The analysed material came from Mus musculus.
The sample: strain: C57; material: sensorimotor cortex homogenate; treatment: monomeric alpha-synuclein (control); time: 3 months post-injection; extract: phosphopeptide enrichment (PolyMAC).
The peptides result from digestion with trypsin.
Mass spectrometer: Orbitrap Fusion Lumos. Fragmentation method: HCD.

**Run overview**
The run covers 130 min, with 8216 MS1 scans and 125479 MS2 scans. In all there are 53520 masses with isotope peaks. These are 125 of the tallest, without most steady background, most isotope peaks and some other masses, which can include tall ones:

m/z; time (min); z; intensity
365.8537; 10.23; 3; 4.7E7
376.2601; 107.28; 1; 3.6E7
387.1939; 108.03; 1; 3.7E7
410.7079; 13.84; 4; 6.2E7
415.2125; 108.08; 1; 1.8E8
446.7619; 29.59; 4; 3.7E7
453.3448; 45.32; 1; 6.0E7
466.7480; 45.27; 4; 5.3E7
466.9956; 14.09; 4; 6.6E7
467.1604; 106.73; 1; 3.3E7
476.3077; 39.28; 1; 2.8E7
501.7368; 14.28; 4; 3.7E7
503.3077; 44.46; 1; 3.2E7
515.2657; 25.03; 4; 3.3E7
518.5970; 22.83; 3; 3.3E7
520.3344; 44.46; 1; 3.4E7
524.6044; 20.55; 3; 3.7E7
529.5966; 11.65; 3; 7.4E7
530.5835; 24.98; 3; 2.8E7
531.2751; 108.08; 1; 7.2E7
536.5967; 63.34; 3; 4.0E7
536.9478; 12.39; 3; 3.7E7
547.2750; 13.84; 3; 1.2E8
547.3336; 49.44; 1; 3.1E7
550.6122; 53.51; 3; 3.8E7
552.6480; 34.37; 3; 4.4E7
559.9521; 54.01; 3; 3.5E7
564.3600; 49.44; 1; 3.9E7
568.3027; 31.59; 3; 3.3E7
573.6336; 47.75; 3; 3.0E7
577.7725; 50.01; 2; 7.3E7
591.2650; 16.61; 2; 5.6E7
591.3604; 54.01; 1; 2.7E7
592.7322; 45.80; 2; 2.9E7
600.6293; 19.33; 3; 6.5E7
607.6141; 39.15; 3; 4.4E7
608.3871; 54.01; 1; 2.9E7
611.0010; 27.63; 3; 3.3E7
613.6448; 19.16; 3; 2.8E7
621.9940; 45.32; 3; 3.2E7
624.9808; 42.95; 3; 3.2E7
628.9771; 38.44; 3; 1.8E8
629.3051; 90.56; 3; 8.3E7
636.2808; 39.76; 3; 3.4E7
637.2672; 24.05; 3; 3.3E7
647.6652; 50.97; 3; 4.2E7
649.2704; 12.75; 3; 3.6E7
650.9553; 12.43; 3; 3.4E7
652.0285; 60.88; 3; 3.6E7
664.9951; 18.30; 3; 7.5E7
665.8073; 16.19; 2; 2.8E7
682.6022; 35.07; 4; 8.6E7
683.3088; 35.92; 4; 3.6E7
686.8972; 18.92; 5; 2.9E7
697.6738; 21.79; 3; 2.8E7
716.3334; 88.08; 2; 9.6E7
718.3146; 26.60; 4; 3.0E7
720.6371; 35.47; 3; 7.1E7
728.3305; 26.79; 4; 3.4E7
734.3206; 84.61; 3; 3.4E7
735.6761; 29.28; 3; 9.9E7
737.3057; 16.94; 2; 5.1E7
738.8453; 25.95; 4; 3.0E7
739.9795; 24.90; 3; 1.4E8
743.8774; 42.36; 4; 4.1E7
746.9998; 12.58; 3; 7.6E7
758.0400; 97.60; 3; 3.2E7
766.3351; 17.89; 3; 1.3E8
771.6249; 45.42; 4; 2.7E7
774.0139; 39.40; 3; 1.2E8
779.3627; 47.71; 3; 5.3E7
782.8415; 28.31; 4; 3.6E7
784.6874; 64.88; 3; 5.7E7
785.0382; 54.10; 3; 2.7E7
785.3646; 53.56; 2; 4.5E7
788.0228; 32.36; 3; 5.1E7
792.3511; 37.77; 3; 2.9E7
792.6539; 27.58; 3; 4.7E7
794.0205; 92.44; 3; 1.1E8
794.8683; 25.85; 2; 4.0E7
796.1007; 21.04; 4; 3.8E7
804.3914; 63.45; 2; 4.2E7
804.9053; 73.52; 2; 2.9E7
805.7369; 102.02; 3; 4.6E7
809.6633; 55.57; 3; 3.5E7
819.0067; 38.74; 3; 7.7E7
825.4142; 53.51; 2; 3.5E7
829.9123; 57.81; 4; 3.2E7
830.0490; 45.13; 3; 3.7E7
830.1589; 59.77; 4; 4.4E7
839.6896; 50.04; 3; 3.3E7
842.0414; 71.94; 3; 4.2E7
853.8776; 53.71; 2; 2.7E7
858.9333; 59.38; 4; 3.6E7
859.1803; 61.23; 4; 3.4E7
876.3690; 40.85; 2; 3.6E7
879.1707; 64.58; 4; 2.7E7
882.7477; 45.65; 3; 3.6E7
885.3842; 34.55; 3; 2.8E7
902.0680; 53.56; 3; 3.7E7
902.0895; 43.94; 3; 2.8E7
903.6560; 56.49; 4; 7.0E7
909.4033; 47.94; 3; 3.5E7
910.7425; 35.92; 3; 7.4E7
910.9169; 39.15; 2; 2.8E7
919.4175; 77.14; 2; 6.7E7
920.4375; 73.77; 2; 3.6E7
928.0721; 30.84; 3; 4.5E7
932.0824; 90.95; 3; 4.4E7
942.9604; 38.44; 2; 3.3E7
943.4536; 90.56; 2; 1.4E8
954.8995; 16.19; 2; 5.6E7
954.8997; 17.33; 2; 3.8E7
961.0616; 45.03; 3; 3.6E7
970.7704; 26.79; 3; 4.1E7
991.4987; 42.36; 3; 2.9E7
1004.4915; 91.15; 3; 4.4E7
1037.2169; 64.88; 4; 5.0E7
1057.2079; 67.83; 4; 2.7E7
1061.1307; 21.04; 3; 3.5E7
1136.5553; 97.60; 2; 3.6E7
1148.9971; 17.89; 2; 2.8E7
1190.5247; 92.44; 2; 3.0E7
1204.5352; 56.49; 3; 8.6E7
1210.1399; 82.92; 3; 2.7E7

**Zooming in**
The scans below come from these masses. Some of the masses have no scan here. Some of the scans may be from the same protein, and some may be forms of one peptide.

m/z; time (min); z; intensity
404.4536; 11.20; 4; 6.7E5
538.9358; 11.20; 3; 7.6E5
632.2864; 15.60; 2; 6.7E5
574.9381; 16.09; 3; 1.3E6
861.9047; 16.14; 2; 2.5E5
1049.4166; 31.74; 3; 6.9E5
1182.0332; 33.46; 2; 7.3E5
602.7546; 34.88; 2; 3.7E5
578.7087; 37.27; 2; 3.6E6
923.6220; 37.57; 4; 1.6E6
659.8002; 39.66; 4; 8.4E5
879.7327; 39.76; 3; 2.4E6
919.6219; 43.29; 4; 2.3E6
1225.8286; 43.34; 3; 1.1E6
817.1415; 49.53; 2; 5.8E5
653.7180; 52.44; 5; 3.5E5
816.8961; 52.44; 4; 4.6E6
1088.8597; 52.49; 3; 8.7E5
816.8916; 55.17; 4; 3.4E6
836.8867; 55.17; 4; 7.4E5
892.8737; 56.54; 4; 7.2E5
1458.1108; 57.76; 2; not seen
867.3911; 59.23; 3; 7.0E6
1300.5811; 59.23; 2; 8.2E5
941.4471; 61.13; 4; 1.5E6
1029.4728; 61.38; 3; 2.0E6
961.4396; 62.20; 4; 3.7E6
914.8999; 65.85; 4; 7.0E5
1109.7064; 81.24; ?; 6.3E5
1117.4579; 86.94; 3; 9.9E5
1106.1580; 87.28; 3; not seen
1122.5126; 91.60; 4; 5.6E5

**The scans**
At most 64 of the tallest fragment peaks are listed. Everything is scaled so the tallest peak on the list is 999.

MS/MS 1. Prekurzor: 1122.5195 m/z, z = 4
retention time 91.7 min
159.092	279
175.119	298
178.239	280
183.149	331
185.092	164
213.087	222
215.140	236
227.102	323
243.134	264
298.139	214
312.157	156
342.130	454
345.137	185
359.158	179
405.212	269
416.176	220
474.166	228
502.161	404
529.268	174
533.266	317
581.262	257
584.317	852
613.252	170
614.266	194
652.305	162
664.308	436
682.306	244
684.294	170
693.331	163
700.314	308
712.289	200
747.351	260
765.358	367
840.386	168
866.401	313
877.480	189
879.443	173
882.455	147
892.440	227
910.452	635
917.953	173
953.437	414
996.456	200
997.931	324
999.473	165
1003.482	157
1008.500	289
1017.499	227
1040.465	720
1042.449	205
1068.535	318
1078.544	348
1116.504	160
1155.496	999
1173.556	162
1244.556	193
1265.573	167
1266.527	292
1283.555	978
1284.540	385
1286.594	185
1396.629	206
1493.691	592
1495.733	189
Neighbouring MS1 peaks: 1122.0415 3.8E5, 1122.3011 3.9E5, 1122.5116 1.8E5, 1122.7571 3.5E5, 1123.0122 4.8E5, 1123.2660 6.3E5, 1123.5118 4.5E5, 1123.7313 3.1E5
Peak annotations: 175.119 is y1 | 405.212 is y3 | 533.266 is y4 | 664.308 is y5 | 765.358 is y6 | 866.401 is y7 | 953.437 is y8 | 1040.465 is y9 | 1155.496 is y10 | 1283.555 is y11 | 1396.629 is y12 | 1493.691 is y13 | 747.351 is y13^2 | 997.931 is y17^2 | 243.134 is b2 | 1266.527 is y11-NH3 | 1286.594 is b12-H2O | 693.331 is b13-H2O^2 | 215.140 is a2 | 185.092 is internal PS | 227.102 is internal PE | 342.130 is internal PED | 359.158 is internal QTE | 416.176 is internal TDQA | 502.161 is internal PEDC(cam)
Candidate peptides:
1) EIAS(ph)PSSPVKVEVTITDQALESMPEDC(cam)PIQDSSTTMQTER (confidence 45%)
2) EIASPSS(ph)PVKVEVTITDQALESMPEDC(cam)PIQDSSTTMQTER (confidence 35%)
3) EIASPS(ph)SPVKVEVTITDQALESMPEDC(cam)PIQDSSTTMQTER (confidence 10%)
4) something else (confidence 10%)
Source protein: Ankyrin-2 (Ank2, Q8C8R3)

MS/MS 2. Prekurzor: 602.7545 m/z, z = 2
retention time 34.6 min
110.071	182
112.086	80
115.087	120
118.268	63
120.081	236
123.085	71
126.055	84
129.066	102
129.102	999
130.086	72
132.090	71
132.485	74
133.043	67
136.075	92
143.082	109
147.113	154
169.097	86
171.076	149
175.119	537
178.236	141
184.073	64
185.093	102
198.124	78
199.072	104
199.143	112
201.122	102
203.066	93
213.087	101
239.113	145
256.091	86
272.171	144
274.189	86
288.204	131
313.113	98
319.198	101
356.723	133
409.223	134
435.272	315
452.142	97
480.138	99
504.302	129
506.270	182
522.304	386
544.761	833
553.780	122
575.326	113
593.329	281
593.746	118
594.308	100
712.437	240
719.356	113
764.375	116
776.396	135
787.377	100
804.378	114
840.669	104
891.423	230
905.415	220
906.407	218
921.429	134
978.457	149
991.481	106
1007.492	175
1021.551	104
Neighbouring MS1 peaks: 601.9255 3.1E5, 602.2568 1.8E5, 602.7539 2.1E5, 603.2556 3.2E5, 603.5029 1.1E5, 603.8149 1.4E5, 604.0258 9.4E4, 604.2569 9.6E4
Peak annotations: 175.119 is y1 | 288.204 is y2 | 435.272 is y3 | 522.304 is y4 | 575.326 is y5-H2O | 978.457 is y9-H3PO4 | 199.072 is b2-NH3 | 313.113 is b3-H2O | 593.746 is p-H2O^2 | 112.086 is immonium R-NH3 | 120.081 is immonium F
Candidate peptides:
1) QSDS(ph)NASFLR (confidence 75%)
2) QSDSNAS(ph)FLR (confidence 25%)
Source protein: a variant or close relative of Ankyrin-2 (Ank2, Q8C8R3)

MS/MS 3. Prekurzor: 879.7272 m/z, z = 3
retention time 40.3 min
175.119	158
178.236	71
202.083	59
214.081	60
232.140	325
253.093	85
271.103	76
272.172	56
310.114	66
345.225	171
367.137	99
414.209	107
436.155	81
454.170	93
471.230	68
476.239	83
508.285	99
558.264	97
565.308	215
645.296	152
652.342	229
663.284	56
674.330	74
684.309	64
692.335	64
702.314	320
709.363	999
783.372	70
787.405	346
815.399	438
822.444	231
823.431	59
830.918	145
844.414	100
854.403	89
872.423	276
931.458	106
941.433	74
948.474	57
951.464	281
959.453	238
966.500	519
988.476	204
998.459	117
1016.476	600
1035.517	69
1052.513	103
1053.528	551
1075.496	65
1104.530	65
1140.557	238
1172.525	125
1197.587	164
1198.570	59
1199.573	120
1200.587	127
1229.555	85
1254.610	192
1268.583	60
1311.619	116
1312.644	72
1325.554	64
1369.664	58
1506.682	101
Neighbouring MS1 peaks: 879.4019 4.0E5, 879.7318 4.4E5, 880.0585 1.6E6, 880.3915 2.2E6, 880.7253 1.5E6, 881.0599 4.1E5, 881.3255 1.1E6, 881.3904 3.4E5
Peak annotations: 175.119 is y1 | 783.372 is y6 | 854.403 is y7 | 951.464 is y8 | 476.239 is y8^2 | 1052.513 is y9 | 1199.573 is y10 | 1312.644 is y11 | 202.083 is b2 | 414.209 is b8^2 | 941.433 is b9 | 471.230 is b9^2 | 271.103 is b3-H2O
Candidate peptides:
1) NSSPRSPTNS(ph)SEIFTPAHEENVR at M+1 (confidence 25%)
2) NSSPRSPTNSS(ph)EIFTPAHEENVR at M+1 (confidence 25%)
3) NSS(ph)PRSPTNSSEIFTPAHEENVR at M+1 (confidence 25%)
4) NSSPRS(ph)PTNSSEIFTPAHEENVR at M+1 (confidence 10%)
5) something else (confidence 15%)
Source protein: Mapk-regulated corepressor-interacting protein 1 (Mcrip1, Q3UGS4)

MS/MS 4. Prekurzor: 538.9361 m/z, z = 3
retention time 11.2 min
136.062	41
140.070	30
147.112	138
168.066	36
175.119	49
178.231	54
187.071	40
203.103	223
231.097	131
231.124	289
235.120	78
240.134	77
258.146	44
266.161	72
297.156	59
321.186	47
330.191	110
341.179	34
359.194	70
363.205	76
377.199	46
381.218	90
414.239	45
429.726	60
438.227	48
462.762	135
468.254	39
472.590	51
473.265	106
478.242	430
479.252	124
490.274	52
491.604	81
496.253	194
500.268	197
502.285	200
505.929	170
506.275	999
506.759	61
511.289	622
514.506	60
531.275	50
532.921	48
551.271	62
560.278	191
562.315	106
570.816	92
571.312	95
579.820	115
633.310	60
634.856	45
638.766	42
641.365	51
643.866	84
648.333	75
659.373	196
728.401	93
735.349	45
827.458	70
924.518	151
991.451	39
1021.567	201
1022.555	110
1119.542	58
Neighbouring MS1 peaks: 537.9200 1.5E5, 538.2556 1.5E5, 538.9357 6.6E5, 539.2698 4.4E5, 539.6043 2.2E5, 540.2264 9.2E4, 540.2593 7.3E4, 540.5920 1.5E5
Peak annotations: 147.112 is y1 | 377.199 is y3 | 562.315 is y5 | 659.373 is y6 | 330.191 is y6^2 | 1119.542 is y10 | 560.278 is y10^2 | 231.097 is b2 | 359.194 is b3 | 496.253 is b4 | 297.156 is b5^2 | 258.146 is y2-H2O | 641.365 is y6-H2O | 321.186 is y6-H2O^2 | 728.401 is y7-H3PO4 | 827.458 is y8-H3PO4 | 414.239 is y8-H3PO4^2 | 924.518 is y9-H3PO4 | 462.762 is y9-H3PO4^2 | 1021.567 is y10-H3PO4 | 511.289 is y10-H3PO4^2 | 551.271 is y10-H2O^2 | 579.820 is y11-H3PO4^2 | 643.866 is y12-H3PO4^2 | 341.179 is b3-H2O | 478.242 is b4-H2O | 429.726 is b8-H3PO4^2 | 506.759 is b10-H3PO4^2 | 570.816 is b11-H3PO4^2 | 203.103 is a2 | 468.254 is a4 | 506.275 is p-H3PO4^3 | 532.921 is p-H2O^3 | 235.120 is internal HP | 266.161 is internal KH
Candidate peptides:
1) TEKHPPVS(ph)PGKTEK (confidence 99%)
Source protein: Ankyrin-2 (Ank2, Q8C8R3)

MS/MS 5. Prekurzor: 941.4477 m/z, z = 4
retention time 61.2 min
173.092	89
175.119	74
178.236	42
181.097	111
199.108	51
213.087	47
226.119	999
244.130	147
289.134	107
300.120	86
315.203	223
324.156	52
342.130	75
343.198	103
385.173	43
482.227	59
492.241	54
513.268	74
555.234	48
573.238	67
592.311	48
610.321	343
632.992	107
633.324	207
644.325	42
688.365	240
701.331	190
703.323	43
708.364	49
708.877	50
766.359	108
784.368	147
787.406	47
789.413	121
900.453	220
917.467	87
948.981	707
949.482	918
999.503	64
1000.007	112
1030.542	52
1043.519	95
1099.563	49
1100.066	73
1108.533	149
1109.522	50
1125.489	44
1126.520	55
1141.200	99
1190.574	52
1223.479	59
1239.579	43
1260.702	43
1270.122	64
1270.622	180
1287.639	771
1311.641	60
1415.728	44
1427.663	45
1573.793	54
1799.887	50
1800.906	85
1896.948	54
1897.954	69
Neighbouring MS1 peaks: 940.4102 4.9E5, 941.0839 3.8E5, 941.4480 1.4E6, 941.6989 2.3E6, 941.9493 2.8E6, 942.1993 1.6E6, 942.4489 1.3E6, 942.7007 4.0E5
Peak annotations: 175.119 is y1 | 492.241 is y4 | 688.365 is y6 | 789.413 is y7 | 917.467 is y8 | 1030.542 is y9 | 1190.574 is y10 | 1287.639 is y11 | 644.325 is y11^2 | 1415.728 is y12 | 708.364 is y12^2 | 1573.793 is y14 | 787.406 is y14^2 | 1799.887 is y16 | 900.453 is y16^2 | 1896.948 is y17 | 948.981 is y17^2 | 632.992 is y17^3 | 999.503 is y18^2 | 1099.563 is y20^2 | 1270.122 is y23^2 | 173.092 is b2 | 244.130 is b3 | 343.198 is b4 | 1043.519 is b10 | 1270.622 is y11-NH3 | 1311.641 is y24-H3PO4^2 | 226.119 is b3-H2O | 315.203 is a4 | 181.097 is internal TP-H2O | 199.108 is internal TP | 213.087 is internal PD | 289.134 is internal C(cam)K | 300.120 is internal PDS | 324.156 is internal PPE | 342.130 is internal PED | 385.173 is internal PEGT | 482.227 is internal PPEGT | 513.268 is internal PEGTK | 573.238 is internal PDSLC(cam) | 610.321 is internal PPEGTK | 701.331 is internal PDSLC(cam)K | 633.324 is y17^3+i | 949.482 is y17^2+i | 1000.007 is y18^2+i | 1100.066 is y20^2+i | 1897.954 is y17+i
Candidate peptides:
1) ATAVPDSLC(cam)KT(ph)PEDISTPPEGTKPC(cam)LQTPVTSER (confidence 95%)
Source protein: Ankyrin-2 (Ank2, Q8C8R3)

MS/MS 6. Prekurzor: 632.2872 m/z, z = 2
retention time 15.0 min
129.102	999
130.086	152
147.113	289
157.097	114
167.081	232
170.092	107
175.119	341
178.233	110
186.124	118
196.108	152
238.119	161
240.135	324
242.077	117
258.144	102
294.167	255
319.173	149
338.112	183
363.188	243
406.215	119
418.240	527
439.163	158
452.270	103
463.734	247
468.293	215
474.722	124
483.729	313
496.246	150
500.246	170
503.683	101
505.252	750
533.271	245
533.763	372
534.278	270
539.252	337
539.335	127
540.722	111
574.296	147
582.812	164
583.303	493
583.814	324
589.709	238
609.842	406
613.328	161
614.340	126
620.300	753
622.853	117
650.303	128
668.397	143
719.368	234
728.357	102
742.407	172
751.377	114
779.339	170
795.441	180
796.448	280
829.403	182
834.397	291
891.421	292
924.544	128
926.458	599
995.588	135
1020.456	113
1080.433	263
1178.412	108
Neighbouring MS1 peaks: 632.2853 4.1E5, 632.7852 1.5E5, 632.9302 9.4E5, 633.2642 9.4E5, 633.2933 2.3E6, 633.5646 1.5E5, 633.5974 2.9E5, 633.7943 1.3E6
Peak annotations: 147.113 is y1 | 363.188 is y3 | 500.246 is y4 | 613.328 is y5 | 728.357 is y6 | 829.403 is y7 | 926.458 is y8 | 463.734 is y8^2 | 157.097 is b2 | 338.112 is b3 | 130.086 is y1-NH3 | 258.144 is y2-H2O | 505.252 is y9-H3PO4^2 | 533.763 is y10-H3PO4^2 | 240.135 is b3-H3PO4 | 129.102 is a2
Candidate peptides:
1) VGT(ph)PTDIHSEK (confidence 99%)
Source protein: Ankyrin-2 (Ank2, Q8C8R3)

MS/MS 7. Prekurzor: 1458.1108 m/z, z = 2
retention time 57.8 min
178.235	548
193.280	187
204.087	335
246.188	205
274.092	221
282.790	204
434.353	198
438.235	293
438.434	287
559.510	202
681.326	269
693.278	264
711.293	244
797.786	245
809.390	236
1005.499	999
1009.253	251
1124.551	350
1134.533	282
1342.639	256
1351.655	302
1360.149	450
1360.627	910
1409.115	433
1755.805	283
Peak annotations: 438.235 is y4 | 681.326 is y6 | 809.390 is y7 | 1005.499 is y9 | 1134.533 is y10 | 1755.805 is y15 | 1124.551 is y21-H3PO4^2 | 711.293 is b8-H3PO4 | 1409.115 is p-H3PO4^2
Candidate peptides:
1) TEGDS(ph)PAAALS(ph)PQMHQEPVQQDFSGK (confidence 50%)
2) T(ph)EGDSPAAALS(ph)PQMHQEPVQQDFSGK (confidence 40%)
3) something else (confidence 10%)
Source protein: Ankyrin-2 (Ank2, Q8C8R3)

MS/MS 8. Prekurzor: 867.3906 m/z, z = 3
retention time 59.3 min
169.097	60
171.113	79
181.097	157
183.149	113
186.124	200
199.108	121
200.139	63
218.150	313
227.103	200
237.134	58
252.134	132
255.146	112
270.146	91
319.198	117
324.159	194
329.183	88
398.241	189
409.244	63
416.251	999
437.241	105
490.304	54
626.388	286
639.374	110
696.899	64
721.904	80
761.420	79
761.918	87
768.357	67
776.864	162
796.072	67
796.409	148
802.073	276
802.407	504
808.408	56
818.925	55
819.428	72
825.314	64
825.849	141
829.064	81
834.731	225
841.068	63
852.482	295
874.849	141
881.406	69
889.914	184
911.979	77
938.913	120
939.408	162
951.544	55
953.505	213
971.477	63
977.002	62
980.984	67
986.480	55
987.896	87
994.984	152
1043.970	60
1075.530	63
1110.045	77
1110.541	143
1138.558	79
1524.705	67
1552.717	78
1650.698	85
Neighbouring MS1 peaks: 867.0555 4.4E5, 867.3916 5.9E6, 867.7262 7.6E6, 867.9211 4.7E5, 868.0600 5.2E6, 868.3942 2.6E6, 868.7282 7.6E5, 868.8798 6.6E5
Peak annotations: 218.150 is y2 | 319.198 is y3 | 416.251 is y4 | 626.388 is y6 | 852.482 is y8 | 951.544 is y9 | 639.374 is y12^2 | 696.899 is y13^2 | 761.420 is y14^2 | 818.925 is y15^2 | 911.979 is y17^2 | 186.124 is b2 | 825.314 is b14^2 | 874.849 is b15^2 | 987.896 is b17^2 | 200.139 is y2-H2O | 398.241 is y4-H2O | 1075.530 is y20-H3PO4^2 | 169.097 is b2-NH3 | 255.146 is b3-H3PO4 | 1650.698 is b15-H3PO4 | 825.849 is b15-H3PO4^2 | 938.913 is b17-H3PO4^2 | 1043.970 is b19-H3PO4^2 | 834.731 is p-H3PO4^3 | 171.113 is internal GL | 181.097 is internal PT-H2O | 199.108 is internal PT | 227.103 is internal PE | 252.134 is internal PTA-H2O | 270.146 is internal PTA | 409.244 is internal PLPT | 437.241 is internal PEPL | 761.918 is y14^2+i | 819.428 is y15^2+i | 939.408 is b17-H3PO4^2+i
Candidate peptides:
1) KGS(ph)S(ph)EESVDEDRGLVPEPLPTAK (confidence 95%)
Source protein: Ankyrin-2 (Ank2, Q8C8R3)

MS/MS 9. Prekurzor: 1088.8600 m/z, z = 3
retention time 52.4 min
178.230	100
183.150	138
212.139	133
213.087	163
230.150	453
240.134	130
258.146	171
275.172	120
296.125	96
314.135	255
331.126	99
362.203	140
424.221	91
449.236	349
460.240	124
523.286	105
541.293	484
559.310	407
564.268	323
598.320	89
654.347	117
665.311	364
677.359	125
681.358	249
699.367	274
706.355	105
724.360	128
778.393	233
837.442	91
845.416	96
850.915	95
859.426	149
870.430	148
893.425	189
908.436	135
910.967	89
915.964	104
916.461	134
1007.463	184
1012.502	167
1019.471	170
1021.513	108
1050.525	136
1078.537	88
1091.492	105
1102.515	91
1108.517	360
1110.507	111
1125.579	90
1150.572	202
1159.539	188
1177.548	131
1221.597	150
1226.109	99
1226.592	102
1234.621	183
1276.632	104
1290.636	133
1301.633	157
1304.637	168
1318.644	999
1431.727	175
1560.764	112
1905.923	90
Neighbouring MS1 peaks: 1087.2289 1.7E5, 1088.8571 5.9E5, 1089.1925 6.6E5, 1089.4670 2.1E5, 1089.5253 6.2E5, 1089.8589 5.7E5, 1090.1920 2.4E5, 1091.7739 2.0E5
Peak annotations: 275.172 is y2 | 362.203 is y3 | 449.236 is y4 | 564.268 is y5 | 665.311 is y6 | 778.393 is y7 | 893.425 is y8 | 1007.463 is y9 | 1108.517 is y10 | 1221.597 is y11 | 1318.644 is y12 | 1431.727 is y13 | 1560.764 is y14 | 1021.513 is y18^2 | 1234.621 is y22^2 | 460.240 is b4 | 559.310 is b5 | 258.146 is y2-NH3 | 1091.492 is y10-NH3 | 1301.633 is y12-NH3 | 1226.109 is y22-NH3^2 | 1304.637 is y24-H3PO4^2 | 213.087 is b2-H2O | 314.135 is b3-H2O | 541.293 is b5-H2O | 598.320 is b6-H2O | 699.367 is b7-H3PO4 | 1012.502 is b10-H3PO4 | 1125.579 is b11-H3PO4 | 212.139 is internal TK-H2O | 230.150 is internal TK | 331.126 is internal TND | 654.347 is internal PITNDI
Candidate peptides:
1) ETTKVGT(ph)PTDIHSEKELPITNDITDSSQK (confidence 95%)
Source protein: Ankyrin-2 (Ank2, Q8C8R3)

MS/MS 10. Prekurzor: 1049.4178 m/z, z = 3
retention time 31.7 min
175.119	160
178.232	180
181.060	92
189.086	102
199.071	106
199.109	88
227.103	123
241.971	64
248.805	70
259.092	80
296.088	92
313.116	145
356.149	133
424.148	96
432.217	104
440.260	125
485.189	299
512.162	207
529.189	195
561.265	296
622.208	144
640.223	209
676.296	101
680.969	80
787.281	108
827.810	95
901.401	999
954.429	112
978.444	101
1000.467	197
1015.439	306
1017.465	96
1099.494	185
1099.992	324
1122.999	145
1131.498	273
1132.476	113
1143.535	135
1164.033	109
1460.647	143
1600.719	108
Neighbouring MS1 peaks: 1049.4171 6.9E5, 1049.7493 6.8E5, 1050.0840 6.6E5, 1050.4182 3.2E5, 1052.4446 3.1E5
Peak annotations: 175.119 is y1 | 432.217 is y3 | 561.265 is y4 | 676.296 is y5 | 901.401 is y7 | 1015.439 is y8 | 1143.535 is y9 | 1460.647 is y12 | 1131.498 is y19^2 | 1600.719 is y14-CH4SO | 1099.494 is y19-CH4SO^2 | 1122.999 is y19-NH3^2 | 199.071 is b2-H3PO4 | 787.281 is b7-H3PO4 | 189.086 is internal TS | 199.109 is internal EP-CO | 227.103 is internal EP | 259.092 is internal EE | 485.189 is internal EPEE | 1099.992 is y19-CH4SO^2+i
Candidate peptides:
1) ES(ph)ESDQEPEEEIGM(ox)TSEKNPQDEQER (confidence 55%)
2) ESES(ph)DQEPEEEIGM(ox)TSEKNPQDEQER (confidence 35%)
Source protein: a variant or close relative of Ankyrin-2 (Ank2, Q8C8R3)

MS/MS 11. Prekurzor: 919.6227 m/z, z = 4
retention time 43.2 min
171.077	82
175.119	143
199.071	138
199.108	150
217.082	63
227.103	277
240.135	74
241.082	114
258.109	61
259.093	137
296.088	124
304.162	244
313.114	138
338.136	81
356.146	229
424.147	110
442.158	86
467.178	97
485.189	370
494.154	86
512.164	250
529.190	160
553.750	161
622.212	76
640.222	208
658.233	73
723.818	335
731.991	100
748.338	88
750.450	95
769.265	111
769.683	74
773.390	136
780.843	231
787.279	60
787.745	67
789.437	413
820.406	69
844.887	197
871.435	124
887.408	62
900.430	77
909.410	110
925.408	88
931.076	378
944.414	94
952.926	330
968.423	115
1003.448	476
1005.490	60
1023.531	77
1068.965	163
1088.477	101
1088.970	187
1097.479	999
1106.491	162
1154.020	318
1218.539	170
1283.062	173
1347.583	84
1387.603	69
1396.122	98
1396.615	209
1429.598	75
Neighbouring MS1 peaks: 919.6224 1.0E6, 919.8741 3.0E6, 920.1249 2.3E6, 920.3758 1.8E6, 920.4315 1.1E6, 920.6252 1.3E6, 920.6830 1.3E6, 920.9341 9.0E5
Peak annotations: 175.119 is y1 | 304.162 is y2 | 1106.491 is y8 | 553.750 is y8^2 | 723.818 is y11^2 | 780.843 is y12^2 | 844.887 is y13^2 | 909.410 is y14^2 | 952.926 is y15^2 | 1003.448 is y16^2 | 1068.965 is y17^2 | 1097.479 is y18^2 | 731.991 is y18^3 | 1154.020 is y19^2 | 769.683 is y19^3 | 1218.539 is y20^2 | 1283.062 is y21^2 | 1347.583 is y22^2 | 1396.122 is y23^2 | 931.076 is y23^3 | 217.082 is b2 | 1088.477 is y8-H2O | 1429.598 is y11-NH3 | 944.414 is y15-NH3^2 | 1088.970 is y18-NH3^2 | 1387.603 is y23-NH3^2 | 199.071 is b2-H2O | 658.233 is b6-H3PO4 | 787.279 is b7-H3PO4 | 199.108 is internal EP-CO | 227.103 is internal EP | 241.082 is internal EE-H2O | 258.109 is internal QE | 259.093 is internal EE | 338.136 is internal EPE-H2O | 356.146 is internal EPE | 485.189 is internal EPEE | 1396.615 is y23^2+i
Candidate peptides:
1) ESES(ph)DQEPEEEIGMTSEKNPQDEQERMEER (confidence 85%)
2) ES(ph)ESDQEPEEEIGMTSEKNPQDEQERMEER (confidence 10%)
Source protein: a variant or close relative of Ankyrin-2 (Ank2, Q8C8R3)

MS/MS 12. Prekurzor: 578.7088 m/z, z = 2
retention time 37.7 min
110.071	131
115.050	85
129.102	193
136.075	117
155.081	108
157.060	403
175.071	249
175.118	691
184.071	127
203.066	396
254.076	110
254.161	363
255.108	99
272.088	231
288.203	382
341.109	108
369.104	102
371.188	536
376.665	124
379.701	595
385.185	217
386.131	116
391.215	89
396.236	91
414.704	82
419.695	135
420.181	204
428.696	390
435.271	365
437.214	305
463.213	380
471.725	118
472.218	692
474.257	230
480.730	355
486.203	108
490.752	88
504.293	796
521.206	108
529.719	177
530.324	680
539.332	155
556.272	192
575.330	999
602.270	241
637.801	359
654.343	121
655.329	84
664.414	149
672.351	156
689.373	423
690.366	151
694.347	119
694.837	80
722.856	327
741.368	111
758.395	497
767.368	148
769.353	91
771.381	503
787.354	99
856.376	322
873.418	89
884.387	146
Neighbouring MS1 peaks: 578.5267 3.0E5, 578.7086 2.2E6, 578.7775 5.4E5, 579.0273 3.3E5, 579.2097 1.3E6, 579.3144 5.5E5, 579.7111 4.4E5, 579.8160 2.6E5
Peak annotations: 175.118 is y1 | 288.203 is y2 | 435.271 is y3 | 602.270 is y4 | 787.354 is y6 | 203.066 is b2 | 504.293 is y4-H3PO4 | 575.330 is y5-H3PO4 | 689.373 is y6-H3PO4 | 856.376 is y7-H3PO4 | 486.203 is y8-H3PO4^2 | 272.088 is b3-H3PO4 | 386.131 is b4-H3PO4 | 175.071 is a2 | 529.719 is p-H3PO4^2
Candidate peptides:
1) SDS(ph)NAS(ph)FLR (confidence 99%)
Source protein: Ankyrin-2 (Ank2, Q8C8R3)

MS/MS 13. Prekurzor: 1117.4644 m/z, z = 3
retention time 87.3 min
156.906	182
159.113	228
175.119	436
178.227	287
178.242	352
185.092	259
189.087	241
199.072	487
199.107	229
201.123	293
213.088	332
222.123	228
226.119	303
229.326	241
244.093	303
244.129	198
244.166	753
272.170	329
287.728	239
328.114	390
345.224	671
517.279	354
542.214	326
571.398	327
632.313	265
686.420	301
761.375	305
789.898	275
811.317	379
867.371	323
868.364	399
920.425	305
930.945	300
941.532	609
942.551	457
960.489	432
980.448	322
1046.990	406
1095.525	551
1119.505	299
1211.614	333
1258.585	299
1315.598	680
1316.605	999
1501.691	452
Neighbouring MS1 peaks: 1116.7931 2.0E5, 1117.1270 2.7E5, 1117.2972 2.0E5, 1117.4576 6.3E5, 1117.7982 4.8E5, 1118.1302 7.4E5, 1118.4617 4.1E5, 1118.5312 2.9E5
Peak annotations: 244.166 is y2 | 517.279 is y4 | 632.313 is y5 | 1095.525 is y9 | 1258.585 is y10 | 1315.598 is y11 | 1501.691 is y13 | 199.072 is b2-H3PO4 | 328.114 is b3-H3PO4 | 226.119 is internal SVG-H2O | 244.129 is internal SVG | 1316.605 is y11+i
Candidate peptides:
1) ES(ph)ESSDHPPMVSEEDISVGYSTFQDC(cam)LPK (confidence 50%)
2) ESESS(ph)DHPPMVSEEDISVGYSTFQDC(cam)LPK (confidence 20%)
3) ESES(ph)SDHPPMVSEEDISVGYSTFQDC(cam)LPK (confidence 10%)
4) ESESSDHPPMVS(ph)EEDISVGYSTFQDC(cam)LPK (confidence 5%)
Source protein: Ankyrin-2 (Ank2, Q8C8R3)

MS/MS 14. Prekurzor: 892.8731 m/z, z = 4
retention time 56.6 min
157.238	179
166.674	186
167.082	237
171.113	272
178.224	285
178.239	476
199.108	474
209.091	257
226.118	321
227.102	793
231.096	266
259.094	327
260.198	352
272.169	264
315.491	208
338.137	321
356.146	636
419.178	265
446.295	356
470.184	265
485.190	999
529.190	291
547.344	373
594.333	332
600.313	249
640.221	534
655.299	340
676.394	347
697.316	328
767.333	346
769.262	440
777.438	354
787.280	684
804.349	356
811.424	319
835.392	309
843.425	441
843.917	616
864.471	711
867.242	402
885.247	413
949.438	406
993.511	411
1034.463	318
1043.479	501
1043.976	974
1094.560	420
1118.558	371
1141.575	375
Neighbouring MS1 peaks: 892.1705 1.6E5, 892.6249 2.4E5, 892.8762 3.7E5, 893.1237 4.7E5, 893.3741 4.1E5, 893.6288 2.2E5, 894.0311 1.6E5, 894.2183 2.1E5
Peak annotations: 260.198 is y2 | 446.295 is y4 | 547.344 is y5 | 676.394 is y6 | 777.438 is y7 | 864.471 is y8 | 993.511 is y9 | 1094.560 is y10 | 949.438 is y17^2 | 1043.479 is y19^2 | 885.247 is b7 | 1034.463 is y19-H2O^2 | 787.280 is b7-H3PO4 | 867.242 is b7-H2O | 338.137 is internal EPE-H2O | 356.146 is internal EPE | 419.178 is internal TEST | 485.190 is internal EPEE | 655.299 is internal PEEEIG | 1043.976 is y19^2+i
Candidate peptides:
1) ESES(ph)DQEPEEEIGMTSEKNDETESTETSVLK at M+1 (confidence 50%)
2) ES(ph)ESDQEPEEEIGMTSEKNDETESTETSVLK at M+1 (confidence 35%)
Source protein: Ankyrin-2 (Ank2, Q8C8R3)

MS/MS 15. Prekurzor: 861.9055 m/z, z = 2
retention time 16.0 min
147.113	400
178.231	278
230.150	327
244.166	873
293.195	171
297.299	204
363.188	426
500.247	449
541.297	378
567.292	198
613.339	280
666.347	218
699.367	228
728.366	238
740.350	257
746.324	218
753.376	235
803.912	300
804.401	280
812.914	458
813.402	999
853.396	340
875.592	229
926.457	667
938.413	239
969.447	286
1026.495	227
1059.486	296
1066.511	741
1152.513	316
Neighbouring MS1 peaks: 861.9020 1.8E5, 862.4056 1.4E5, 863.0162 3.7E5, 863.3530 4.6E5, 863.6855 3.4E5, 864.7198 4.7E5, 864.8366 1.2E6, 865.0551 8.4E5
Relative to scan 6, this peptide measures about 459.24 Da heavier. Shared peaks include scan 6's y1, y3, y4, y5, y6 and y8.
Peak annotations: 147.113 is y1 | 363.188 is y3 | 500.247 is y4 | 613.339 is y5 | 728.366 is y6 | 926.457 is y8 | 1066.511 is y10-H3PO4 | 541.297 is b5-H2O | 699.367 is b7-H3PO4 | 812.914 is p-H3PO4^2 | 853.396 is p-NH3^2 | 230.150 is internal TK
Candidate peptides:
1) ETTKVGT(ph)PTDIHSEK (confidence 99%)
Source protein: Ankyrin-2 (Ank2, Q8C8R3)

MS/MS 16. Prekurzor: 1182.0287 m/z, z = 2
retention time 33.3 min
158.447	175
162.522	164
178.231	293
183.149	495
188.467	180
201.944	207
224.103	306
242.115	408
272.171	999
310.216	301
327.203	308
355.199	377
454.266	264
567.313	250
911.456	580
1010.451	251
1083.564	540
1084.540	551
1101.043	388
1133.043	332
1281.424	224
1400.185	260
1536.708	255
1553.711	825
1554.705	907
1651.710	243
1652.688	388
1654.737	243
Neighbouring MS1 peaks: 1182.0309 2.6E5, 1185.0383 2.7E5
Peak annotations: 272.171 is y2 | 1651.710 is y14 | 242.115 is b3 | 355.199 is b4 | 454.266 is b5 | 911.456 is y8-H3PO4 | 1553.711 is y14-H3PO4 | 224.103 is b3-H2O | 327.203 is a4 | 310.216 is internal PIV | 567.313 is internal PIVQE | 1554.705 is y14-H3PO4+i
Candidate peptides:
1) GSPIVQEPEEASEPKEESS(ph)PR at M+1 (confidence 85%)
2) something else (confidence 15%)
Source protein: Ankyrin-2 (Ank2, Q8C8R3)

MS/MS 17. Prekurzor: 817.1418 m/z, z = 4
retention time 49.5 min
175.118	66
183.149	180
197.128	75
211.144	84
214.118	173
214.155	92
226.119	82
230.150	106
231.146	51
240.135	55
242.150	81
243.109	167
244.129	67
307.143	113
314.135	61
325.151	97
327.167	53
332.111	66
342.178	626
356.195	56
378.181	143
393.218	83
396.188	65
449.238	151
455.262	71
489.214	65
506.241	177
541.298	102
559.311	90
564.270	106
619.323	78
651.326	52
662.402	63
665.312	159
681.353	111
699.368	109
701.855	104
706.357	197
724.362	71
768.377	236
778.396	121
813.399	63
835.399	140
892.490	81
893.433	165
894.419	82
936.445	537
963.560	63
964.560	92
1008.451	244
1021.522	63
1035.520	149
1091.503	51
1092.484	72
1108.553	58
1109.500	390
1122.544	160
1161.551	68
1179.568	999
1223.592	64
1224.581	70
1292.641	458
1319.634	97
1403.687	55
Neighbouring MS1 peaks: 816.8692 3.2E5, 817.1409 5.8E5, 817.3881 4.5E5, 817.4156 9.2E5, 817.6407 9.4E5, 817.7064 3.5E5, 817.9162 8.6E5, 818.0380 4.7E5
Compared with scan 9, this peptide measures about 0.98 Da heavier. Recurring here: that scan's b5, y4, y5, y6, y7 and y8. Shifted by that mass: scan 9's y9 to 1008.451, y10 to 1109.500, y12 to 1319.634.
Peak annotations: 449.238 is y4 | 564.270 is y5 | 665.312 is y6 | 778.396 is y7 | 893.433 is y8 | 1008.451 is y9 | 1109.500 is y10 | 1319.634 is y12 | 559.311 is b5 | 1092.484 is y10-NH3 | 314.135 is b3-H2O | 541.298 is b5-H2O | 699.368 is b7-H2O | 1403.687 is b26-H3PO4^2 | 332.111 is internal TN(deam)D
Candidate peptides:
1) ETTKVGTPT(ph)DIHSEKELPITN(deam)DITDSSQK (confidence 90%)
Source protein: Ankyrin-2 (Ank2, Q8C8R3)

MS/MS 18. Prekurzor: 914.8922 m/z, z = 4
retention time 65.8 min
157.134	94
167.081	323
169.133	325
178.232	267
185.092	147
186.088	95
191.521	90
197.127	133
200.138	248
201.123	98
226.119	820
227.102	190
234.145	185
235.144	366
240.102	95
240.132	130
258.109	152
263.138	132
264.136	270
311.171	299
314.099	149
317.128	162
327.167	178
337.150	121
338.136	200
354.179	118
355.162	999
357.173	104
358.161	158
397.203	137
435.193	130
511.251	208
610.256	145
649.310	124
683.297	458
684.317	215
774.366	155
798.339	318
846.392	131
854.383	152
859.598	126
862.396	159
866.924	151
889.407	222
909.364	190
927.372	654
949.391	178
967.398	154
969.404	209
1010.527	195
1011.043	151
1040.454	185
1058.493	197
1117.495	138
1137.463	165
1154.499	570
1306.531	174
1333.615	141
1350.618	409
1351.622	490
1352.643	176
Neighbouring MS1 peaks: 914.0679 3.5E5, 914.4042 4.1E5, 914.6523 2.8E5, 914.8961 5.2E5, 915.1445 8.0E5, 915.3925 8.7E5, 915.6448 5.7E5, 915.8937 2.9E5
Peak annotations: 234.145 is y2 | 397.203 is y3 | 511.251 is y4 | 683.297 is y6 | 927.372 is y8 | 1040.454 is y9 | 1154.499 is y10 | 1350.618 is y12 | 263.138 is b2 | 909.364 is y8-H2O | 1137.463 is y10-NH3 | 235.144 is a2 | 311.171 is internal PVN | 317.128 is internal MQG | 337.150 is internal PQE-H2O | 355.162 is internal PQE | 358.161 is internal EEV | 1351.622 is y12+i
Candidate peptides:
1) YVSS(ph)DGTEKEEVTMQGMPQEPVNIEDGDNYSK (confidence 30%)
2) YVS(ph)SDGTEKEEVTMQGMPQEPVNIEDGDNYSK (confidence 30%)
3) YVSSDGT(ph)EKEEVTMQGMPQEPVNIEDGDNYSK (confidence 15%)
4) YVSSDGTEKEEVT(ph)MQGMPQEPVNIEDGDNYSK (confidence 15%)
Source protein: Ankyrin-2 (Ank2, Q8C8R3)

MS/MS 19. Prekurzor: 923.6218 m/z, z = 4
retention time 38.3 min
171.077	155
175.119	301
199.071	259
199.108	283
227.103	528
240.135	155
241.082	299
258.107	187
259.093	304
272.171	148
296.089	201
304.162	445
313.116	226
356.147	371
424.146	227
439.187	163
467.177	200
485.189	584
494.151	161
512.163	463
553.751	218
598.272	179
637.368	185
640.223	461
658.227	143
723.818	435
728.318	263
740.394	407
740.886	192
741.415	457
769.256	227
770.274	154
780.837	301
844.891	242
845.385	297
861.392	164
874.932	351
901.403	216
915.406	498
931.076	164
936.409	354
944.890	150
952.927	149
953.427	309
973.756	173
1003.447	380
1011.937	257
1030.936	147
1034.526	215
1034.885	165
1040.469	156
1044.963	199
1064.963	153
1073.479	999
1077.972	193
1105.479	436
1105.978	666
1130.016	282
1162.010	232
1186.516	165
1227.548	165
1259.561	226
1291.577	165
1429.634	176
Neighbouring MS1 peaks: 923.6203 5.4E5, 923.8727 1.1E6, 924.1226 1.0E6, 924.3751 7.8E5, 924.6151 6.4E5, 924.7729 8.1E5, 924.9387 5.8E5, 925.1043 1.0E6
Against scan 11, this peptide measures about 16.00 Da heavier. Recurring here: scan 11's y1, y2, y8^2, y11^2, y12^2, y13^2, y15^2 and y16^2. Shifted by that mass, divided by the ion's charge: scan 11's y18^2 to 1105.479, y19^2 to 1162.010, y23^3 to 936.409.
Peak annotations: 175.119 is y1 | 304.162 is y2 | 553.751 is y8^2 | 723.818 is y11^2 | 780.837 is y12^2 | 844.891 is y13^2 | 952.927 is y15^2 | 1003.447 is y16^2 | 1105.479 is y18^2 | 1162.010 is y19^2 | 936.409 is y23^3 | 1073.479 is y18-CH4SO^2 | 1130.016 is y19-CH4SO^2 | 199.071 is b2-H3PO4 | 658.227 is b6-H3PO4 | 356.147 is internal EPE | 485.189 is internal EPEE | 598.272 is internal PEEEI | 953.427 is y15^2+i | 1105.978 is y18^2+i
Candidate peptides:
1) ES(ph)ESDQEPEEEIGM(ox)TSEKNPQDEQERMEER (confidence 50%)
2) ESES(ph)DQEPEEEIGM(ox)TSEKNPQDEQERMEER (confidence 40%)
Source protein: a variant or close relative of Ankyrin-2 (Ank2, Q8C8R3)

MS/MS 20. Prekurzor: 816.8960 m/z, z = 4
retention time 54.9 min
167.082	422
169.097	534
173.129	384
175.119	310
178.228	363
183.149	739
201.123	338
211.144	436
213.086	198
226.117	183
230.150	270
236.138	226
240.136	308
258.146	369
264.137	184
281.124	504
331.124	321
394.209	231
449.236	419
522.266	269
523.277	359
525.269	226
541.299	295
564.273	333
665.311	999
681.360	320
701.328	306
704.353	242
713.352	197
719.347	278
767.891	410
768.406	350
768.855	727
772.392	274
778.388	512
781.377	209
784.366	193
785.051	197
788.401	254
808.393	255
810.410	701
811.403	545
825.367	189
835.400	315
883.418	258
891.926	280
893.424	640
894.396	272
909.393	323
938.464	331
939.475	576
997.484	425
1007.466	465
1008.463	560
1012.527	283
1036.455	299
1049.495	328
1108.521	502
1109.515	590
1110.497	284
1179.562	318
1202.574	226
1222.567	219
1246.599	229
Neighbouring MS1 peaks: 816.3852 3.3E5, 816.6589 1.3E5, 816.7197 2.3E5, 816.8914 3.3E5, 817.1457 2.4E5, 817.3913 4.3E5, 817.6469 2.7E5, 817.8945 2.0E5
Peak annotations: 449.236 is y4 | 564.273 is y5 | 665.311 is y6 | 778.388 is y7 | 893.424 is y8 | 1007.466 is y9 | 1108.521 is y10 | 894.396 is b8 | 997.484 is b27^3 | 258.146 is y2-NH3 | 772.392 is y14-NH3^2 | 213.086 is b2-H2O | 541.299 is b5-H2O | 331.124 is internal TND | 1008.463 is y9+i | 1109.515 is y10+i
Candidate peptides:
1) ETTKVGT(ph)PTDIHSEKELPITNDITDSSQK (confidence 50%)
2) ET(ph)TKVGTPTDIHSEKELPITNDITDSSQK (confidence 15%)
3) ETT(ph)KVGTPTDIHSEKELPITNDITDSSQK (confidence 10%)
4) ETTKVGTPTDIHS(ph)EKELPITNDITDSSQK (confidence 10%)
5) something else (confidence 15%)
Source protein: Ankyrin-2 (Ank2, Q8C8R3), if the peptide is right

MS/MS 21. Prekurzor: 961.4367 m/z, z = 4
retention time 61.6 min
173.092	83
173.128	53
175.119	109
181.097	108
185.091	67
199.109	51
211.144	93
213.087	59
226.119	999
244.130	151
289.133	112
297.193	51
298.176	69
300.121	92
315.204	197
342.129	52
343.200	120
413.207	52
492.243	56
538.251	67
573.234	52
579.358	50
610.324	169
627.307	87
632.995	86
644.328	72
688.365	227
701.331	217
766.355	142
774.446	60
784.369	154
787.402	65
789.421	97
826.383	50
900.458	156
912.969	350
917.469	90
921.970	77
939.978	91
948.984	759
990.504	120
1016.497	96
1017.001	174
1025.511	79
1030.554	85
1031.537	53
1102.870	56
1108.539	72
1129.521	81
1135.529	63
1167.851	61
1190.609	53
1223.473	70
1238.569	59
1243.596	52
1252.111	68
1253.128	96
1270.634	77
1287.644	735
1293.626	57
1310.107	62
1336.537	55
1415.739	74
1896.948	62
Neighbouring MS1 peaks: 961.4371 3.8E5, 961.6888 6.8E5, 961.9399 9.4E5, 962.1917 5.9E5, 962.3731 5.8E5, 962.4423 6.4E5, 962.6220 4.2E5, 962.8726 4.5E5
Relative to scan 5, the neutral mass is about 79.96 Da heavier. The peaks in common include that scan's y11, y11^2, y12, y14^2, y16^2, y17, y17^2 and y17^3. Moved by the same mass, divided by the ion's charge: that scan's y23^2 to 1310.107.
Peak annotations: 175.119 is y1 | 492.243 is y4 | 688.365 is y6 | 789.421 is y7 | 917.469 is y8 | 1030.554 is y9 | 1287.644 is y11 | 644.328 is y11^2 | 1415.739 is y12 | 787.402 is y14^2 | 900.458 is y16^2 | 1896.948 is y17 | 948.984 is y17^2 | 632.995 is y17^3 | 1310.107 is y23^2 | 173.092 is b2 | 244.130 is b3 | 343.200 is b4 | 1270.634 is y11-NH3 | 939.978 is y17-H2O^2 | 990.504 is y18-H3PO4^2 | 226.119 is b3-H2O | 1025.511 is b10-H3PO4 | 315.204 is a4 | 181.097 is internal TP-H2O | 185.091 is internal PD-CO | 199.109 is internal TP | 213.087 is internal PD | 289.133 is internal C(cam)K | 298.176 is internal TPV | 342.129 is internal PED | 610.324 is internal PPEGTK
Candidate peptides:
1) ATAVPDS(ph)LC(cam)KTPEDIST(ph)PPEGTKPC(cam)LQTPVTSER (confidence 55%)
2) ATAVPDSLC(cam)KT(ph)PEDIST(ph)PPEGTKPC(cam)LQTPVTSER (confidence 30%)
Source protein: Ankyrin-2 (Ank2, Q8C8R3)

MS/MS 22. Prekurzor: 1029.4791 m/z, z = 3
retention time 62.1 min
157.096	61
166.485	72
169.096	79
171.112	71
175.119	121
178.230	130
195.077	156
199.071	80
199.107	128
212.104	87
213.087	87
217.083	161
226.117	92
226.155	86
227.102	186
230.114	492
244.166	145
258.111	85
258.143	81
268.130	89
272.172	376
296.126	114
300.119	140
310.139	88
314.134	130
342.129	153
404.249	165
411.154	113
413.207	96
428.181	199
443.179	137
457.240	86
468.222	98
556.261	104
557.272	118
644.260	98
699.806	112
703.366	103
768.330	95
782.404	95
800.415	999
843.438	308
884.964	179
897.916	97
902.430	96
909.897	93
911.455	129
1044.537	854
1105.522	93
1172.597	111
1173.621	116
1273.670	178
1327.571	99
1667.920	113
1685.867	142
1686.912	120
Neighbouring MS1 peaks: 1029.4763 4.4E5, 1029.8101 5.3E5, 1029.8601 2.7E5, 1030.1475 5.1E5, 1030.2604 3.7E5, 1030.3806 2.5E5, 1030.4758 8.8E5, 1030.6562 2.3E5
Peak annotations: 404.249 is y4 | 703.366 is y7 | 800.415 is y8 | 1044.537 is y10 | 1273.670 is y12 | 1685.867 is y16 | 843.438 is y16^2 | 230.114 is b2 | 782.404 is y8-H2O | 884.964 is y17-H3PO4^2 | 212.104 is b2-H2O | 213.087 is b2-NH3 | 300.119 is b3-NH3 | 428.181 is b4-H2O | 644.260 is b6-H2O | 199.071 is internal SE-H2O | 217.083 is internal SE | 226.155 is internal KP | 258.111 is internal QE | 258.143 is internal ASV | 296.126 is internal PSE-H2O | 314.134 is internal PSE
Candidate peptides:
1) TQSESETQESLT(ph)PSEVTKPFPPSDASVK (confidence 75%)
2) something else (confidence 25%)
Source protein: Ankyrin-2 (Ank2, Q8C8R3), if the peptide is right

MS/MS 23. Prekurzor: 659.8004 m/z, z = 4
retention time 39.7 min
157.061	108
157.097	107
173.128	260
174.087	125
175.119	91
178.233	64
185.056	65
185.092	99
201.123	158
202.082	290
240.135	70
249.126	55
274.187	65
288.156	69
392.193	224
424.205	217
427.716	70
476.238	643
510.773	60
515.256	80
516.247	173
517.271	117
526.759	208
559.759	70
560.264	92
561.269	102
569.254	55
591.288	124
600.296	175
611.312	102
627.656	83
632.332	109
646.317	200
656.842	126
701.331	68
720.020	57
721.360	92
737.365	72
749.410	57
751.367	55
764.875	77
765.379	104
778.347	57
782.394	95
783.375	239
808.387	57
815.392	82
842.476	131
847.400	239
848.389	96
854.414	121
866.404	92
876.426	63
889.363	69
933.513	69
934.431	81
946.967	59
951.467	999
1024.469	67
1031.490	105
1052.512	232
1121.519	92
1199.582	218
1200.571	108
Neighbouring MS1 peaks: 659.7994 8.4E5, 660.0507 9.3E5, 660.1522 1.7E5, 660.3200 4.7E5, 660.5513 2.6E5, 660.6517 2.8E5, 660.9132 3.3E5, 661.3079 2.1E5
Peak annotations: 175.119 is y1 | 274.187 is y2 | 517.271 is y4 | 646.317 is y5 | 783.375 is y6 | 392.193 is y6^2 | 854.414 is y7 | 427.716 is y7^2 | 951.467 is y8 | 476.238 is y8^2 | 1052.512 is y9 | 526.759 is y9^2 | 1199.582 is y10 | 600.296 is y10^2 | 656.842 is y11^2 | 721.360 is y12^2 | 764.875 is y13^2 | 808.387 is y14^2 | 202.082 is b2 | 934.431 is y8-NH3 | 591.288 is y10-H2O^2 | 185.056 is b2-NH3 | 889.363 is b8-H2O | 174.087 is a2 | 157.097 is internal SP-CO | 185.092 is internal SP | 249.126 is internal FT | 765.379 is y13^2+i
Candidate peptides:
1) NSSPRS(ph)PTNSSEIFTPAHEENVR (confidence 50%)
2) NSS(ph)PRSPTNSSEIFTPAHEENVR (confidence 45%)
Source protein: Mapk-regulated corepressor-interacting protein 1 (Mcrip1, Q3UGS4)

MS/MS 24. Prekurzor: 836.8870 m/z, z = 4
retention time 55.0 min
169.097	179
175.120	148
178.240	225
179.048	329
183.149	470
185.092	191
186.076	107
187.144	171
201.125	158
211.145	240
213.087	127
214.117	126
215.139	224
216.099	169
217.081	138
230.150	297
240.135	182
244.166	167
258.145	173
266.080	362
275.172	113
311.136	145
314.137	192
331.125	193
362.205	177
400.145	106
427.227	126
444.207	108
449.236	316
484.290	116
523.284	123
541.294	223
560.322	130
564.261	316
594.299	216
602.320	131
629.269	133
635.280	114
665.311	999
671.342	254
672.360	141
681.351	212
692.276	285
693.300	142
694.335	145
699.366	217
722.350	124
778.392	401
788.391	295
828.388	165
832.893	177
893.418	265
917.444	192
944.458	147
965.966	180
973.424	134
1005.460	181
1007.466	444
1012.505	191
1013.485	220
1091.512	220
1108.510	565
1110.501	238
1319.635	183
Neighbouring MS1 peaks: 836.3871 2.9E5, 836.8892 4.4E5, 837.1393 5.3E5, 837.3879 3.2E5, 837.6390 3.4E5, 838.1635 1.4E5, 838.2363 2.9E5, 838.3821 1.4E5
Peak annotations: 275.172 is y2 | 362.205 is y3 | 449.236 is y4 | 564.261 is y5 | 665.311 is y6 | 778.392 is y7 | 893.418 is y8 | 1007.466 is y9 | 1108.510 is y10 | 258.145 is y2-NH3 | 213.087 is b2-H2O | 314.137 is b3-H2O | 541.294 is b5-H2O | 699.366 is b7-H3PO4 | 1012.505 is b10-H3PO4 | 1013.485 is b18-H3PO4^2 | 1110.501 is b19-NH3^2 | 331.125 is internal TND | 444.207 is internal ITND
Candidate peptides:
1) ETTKVGT(ph)PTDIHS(ph)EKELPITNDITDSSQK (confidence 40%)
2) ET(ph)TKVGTPTDIHS(ph)EKELPITNDITDSSQK (confidence 20%)
3) ETT(ph)KVGTPTDIHS(ph)EKELPITNDITDSSQK (confidence 10%)
4) ETTKVGT(ph)PT(ph)DIHSEKELPITNDITDSSQK (confidence 5%)
5) something else (confidence 25%)
Source protein: Ankyrin-2 (Ank2, Q8C8R3), if the peptide is right

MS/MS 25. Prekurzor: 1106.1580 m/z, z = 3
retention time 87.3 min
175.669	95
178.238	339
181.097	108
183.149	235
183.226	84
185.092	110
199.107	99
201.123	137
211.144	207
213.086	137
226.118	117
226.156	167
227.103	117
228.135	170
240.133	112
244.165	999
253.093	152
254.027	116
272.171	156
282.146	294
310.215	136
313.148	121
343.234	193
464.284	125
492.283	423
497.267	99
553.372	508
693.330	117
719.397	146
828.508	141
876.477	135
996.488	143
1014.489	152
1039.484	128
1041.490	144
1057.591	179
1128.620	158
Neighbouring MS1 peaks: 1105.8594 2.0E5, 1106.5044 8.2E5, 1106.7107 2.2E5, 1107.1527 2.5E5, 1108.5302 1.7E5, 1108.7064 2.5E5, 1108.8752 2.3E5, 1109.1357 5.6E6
Peak annotations: 244.165 is y2 | 343.234 is y3 | 553.372 is y5 | 828.508 is y7 | 1057.591 is y9 | 228.135 is b2 | 226.156 is y2-H2O | 310.215 is internal PIV
Candidate peptides:
1) VQPPS(ph)PLPSSIDSNS(ph)S(ph)PEEATQFQPIVPK (confidence 10%)
2) VQPPS(ph)PLPS(ph)SIDSNSS(ph)PEEATQFQPIVPK (confidence 5%)
3) VQPPSPLPS(ph)SIDSNS(ph)S(ph)PEEATQFQPIVPK (confidence 5%)
4) VQPPSPLPSS(ph)IDSNS(ph)S(ph)PEEATQFQPIVPK (confidence 5%)
5) something else (confidence 75%)
Source protein: Ankyrin-2 (Ank2, Q8C8R3), if the peptide is right

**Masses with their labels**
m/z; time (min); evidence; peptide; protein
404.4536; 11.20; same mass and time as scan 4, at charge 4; TEKHPPVS(ph)PGKTEK; Ank2
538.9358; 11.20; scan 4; TEKHPPVS(ph)PGKTEK; Ank2
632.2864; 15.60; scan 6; VGT(ph)PTDIHSEK; Ank2
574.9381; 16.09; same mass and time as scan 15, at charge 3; ETTKVGT(ph)PTDIHSEK; Ank2
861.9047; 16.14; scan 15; ETTKVGT(ph)PTDIHSEK; Ank2
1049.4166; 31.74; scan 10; ES(ph)ESDQEPEEEIGM(ox)TSEKNPQDEQER (site uncertain); a variant or close relative of Ank2
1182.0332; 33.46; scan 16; GSPIVQEPEEASEPKEESS(ph)PR at M+1; Ank2
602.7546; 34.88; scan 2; QSDS(ph)NASFLR (site uncertain); a variant or close relative of Ank2
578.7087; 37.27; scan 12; SDS(ph)NAS(ph)FLR; Ank2
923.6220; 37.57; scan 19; ES(ph)ESDQEPEEEIGM(ox)TSEKNPQDEQERMEER (site uncertain); a variant or close relative of Ank2
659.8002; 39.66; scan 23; NSSPRS(ph)PTNSSEIFTPAHEENVR (site uncertain); Mcrip1
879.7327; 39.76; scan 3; NSSPRSPTNS(ph)SEIFTPAHEENVR at M+1 (site uncertain); Mcrip1
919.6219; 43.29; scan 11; ESES(ph)DQEPEEEIGMTSEKNPQDEQERMEER (site uncertain); a variant or close relative of Ank2
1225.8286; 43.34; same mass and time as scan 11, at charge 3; ESES(ph)DQEPEEEIGMTSEKNPQDEQERMEER (site uncertain); a variant or close relative of Ank2
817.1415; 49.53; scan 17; ETTKVGTPT(ph)DIHSEKELPITN(deam)DITDSSQK; Ank2
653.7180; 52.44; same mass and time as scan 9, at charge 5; ETTKVGT(ph)PTDIHSEKELPITNDITDSSQK; Ank2
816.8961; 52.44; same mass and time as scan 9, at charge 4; ETTKVGT(ph)PTDIHSEKELPITNDITDSSQK; Ank2
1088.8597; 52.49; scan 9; ETTKVGT(ph)PTDIHSEKELPITNDITDSSQK; Ank2
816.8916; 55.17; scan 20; ETTKVGT(ph)PTDIHSEKELPITNDITDSSQK (only a guess); Ank2, if the peptide is right
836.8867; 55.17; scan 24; ETTKVGT(ph)PTDIHS(ph)EKELPITNDITDSSQK (only a guess); Ank2, if the peptide is right
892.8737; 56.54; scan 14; ESES(ph)DQEPEEEIGMTSEKNDETESTETSVLK at M+1 (site uncertain); Ank2
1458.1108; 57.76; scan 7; TEGDS(ph)PAAALS(ph)PQMHQEPVQQDFSGK (site uncertain); Ank2
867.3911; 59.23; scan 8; KGS(ph)S(ph)EESVDEDRGLVPEPLPTAK; Ank2
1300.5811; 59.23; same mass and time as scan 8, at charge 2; KGS(ph)S(ph)EESVDEDRGLVPEPLPTAK; Ank2
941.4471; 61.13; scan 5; ATAVPDSLC(cam)KT(ph)PEDISTPPEGTKPC(cam)LQTPVTSER; Ank2
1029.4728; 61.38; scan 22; TQSESETQESLT(ph)PSEVTKPFPPSDASVK (uncertain); Ank2, if the peptide is right
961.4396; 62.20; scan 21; ATAVPDS(ph)LC(cam)KTPEDIST(ph)PPEGTKPC(cam)LQTPVTSER (site uncertain); Ank2
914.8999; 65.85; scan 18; YVSS(ph)DGTEKEEVTMQGMPQEPVNIEDGDNYSK (site uncertain); Ank2
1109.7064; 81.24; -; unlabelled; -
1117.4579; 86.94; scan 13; ES(ph)ESSDHPPMVSEEDISVGYSTFQDC(cam)LPK (site uncertain); Ank2
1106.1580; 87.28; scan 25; VQPPS(ph)PLPSSIDSNS(ph)S(ph)PEEATQFQPIVPK (only a guess); Ank2, if the peptide is right
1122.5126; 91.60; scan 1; EIAS(ph)PSSPVKVEVTITDQALESMPEDC(cam)PIQDSSTTMQTER (site uncertain); Ank2

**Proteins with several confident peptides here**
- Scans 1, 2, 4, 5, 6, 7, 8, 9, 10, 11, 12, 13, 14, 15, 16, 17, 18, 19 and 21: 16 peptides of Ankyrin-2 (Ank2, Q8C8R3) or of its close relatives. Scans 20, 22, 24 and 25 may belong here too.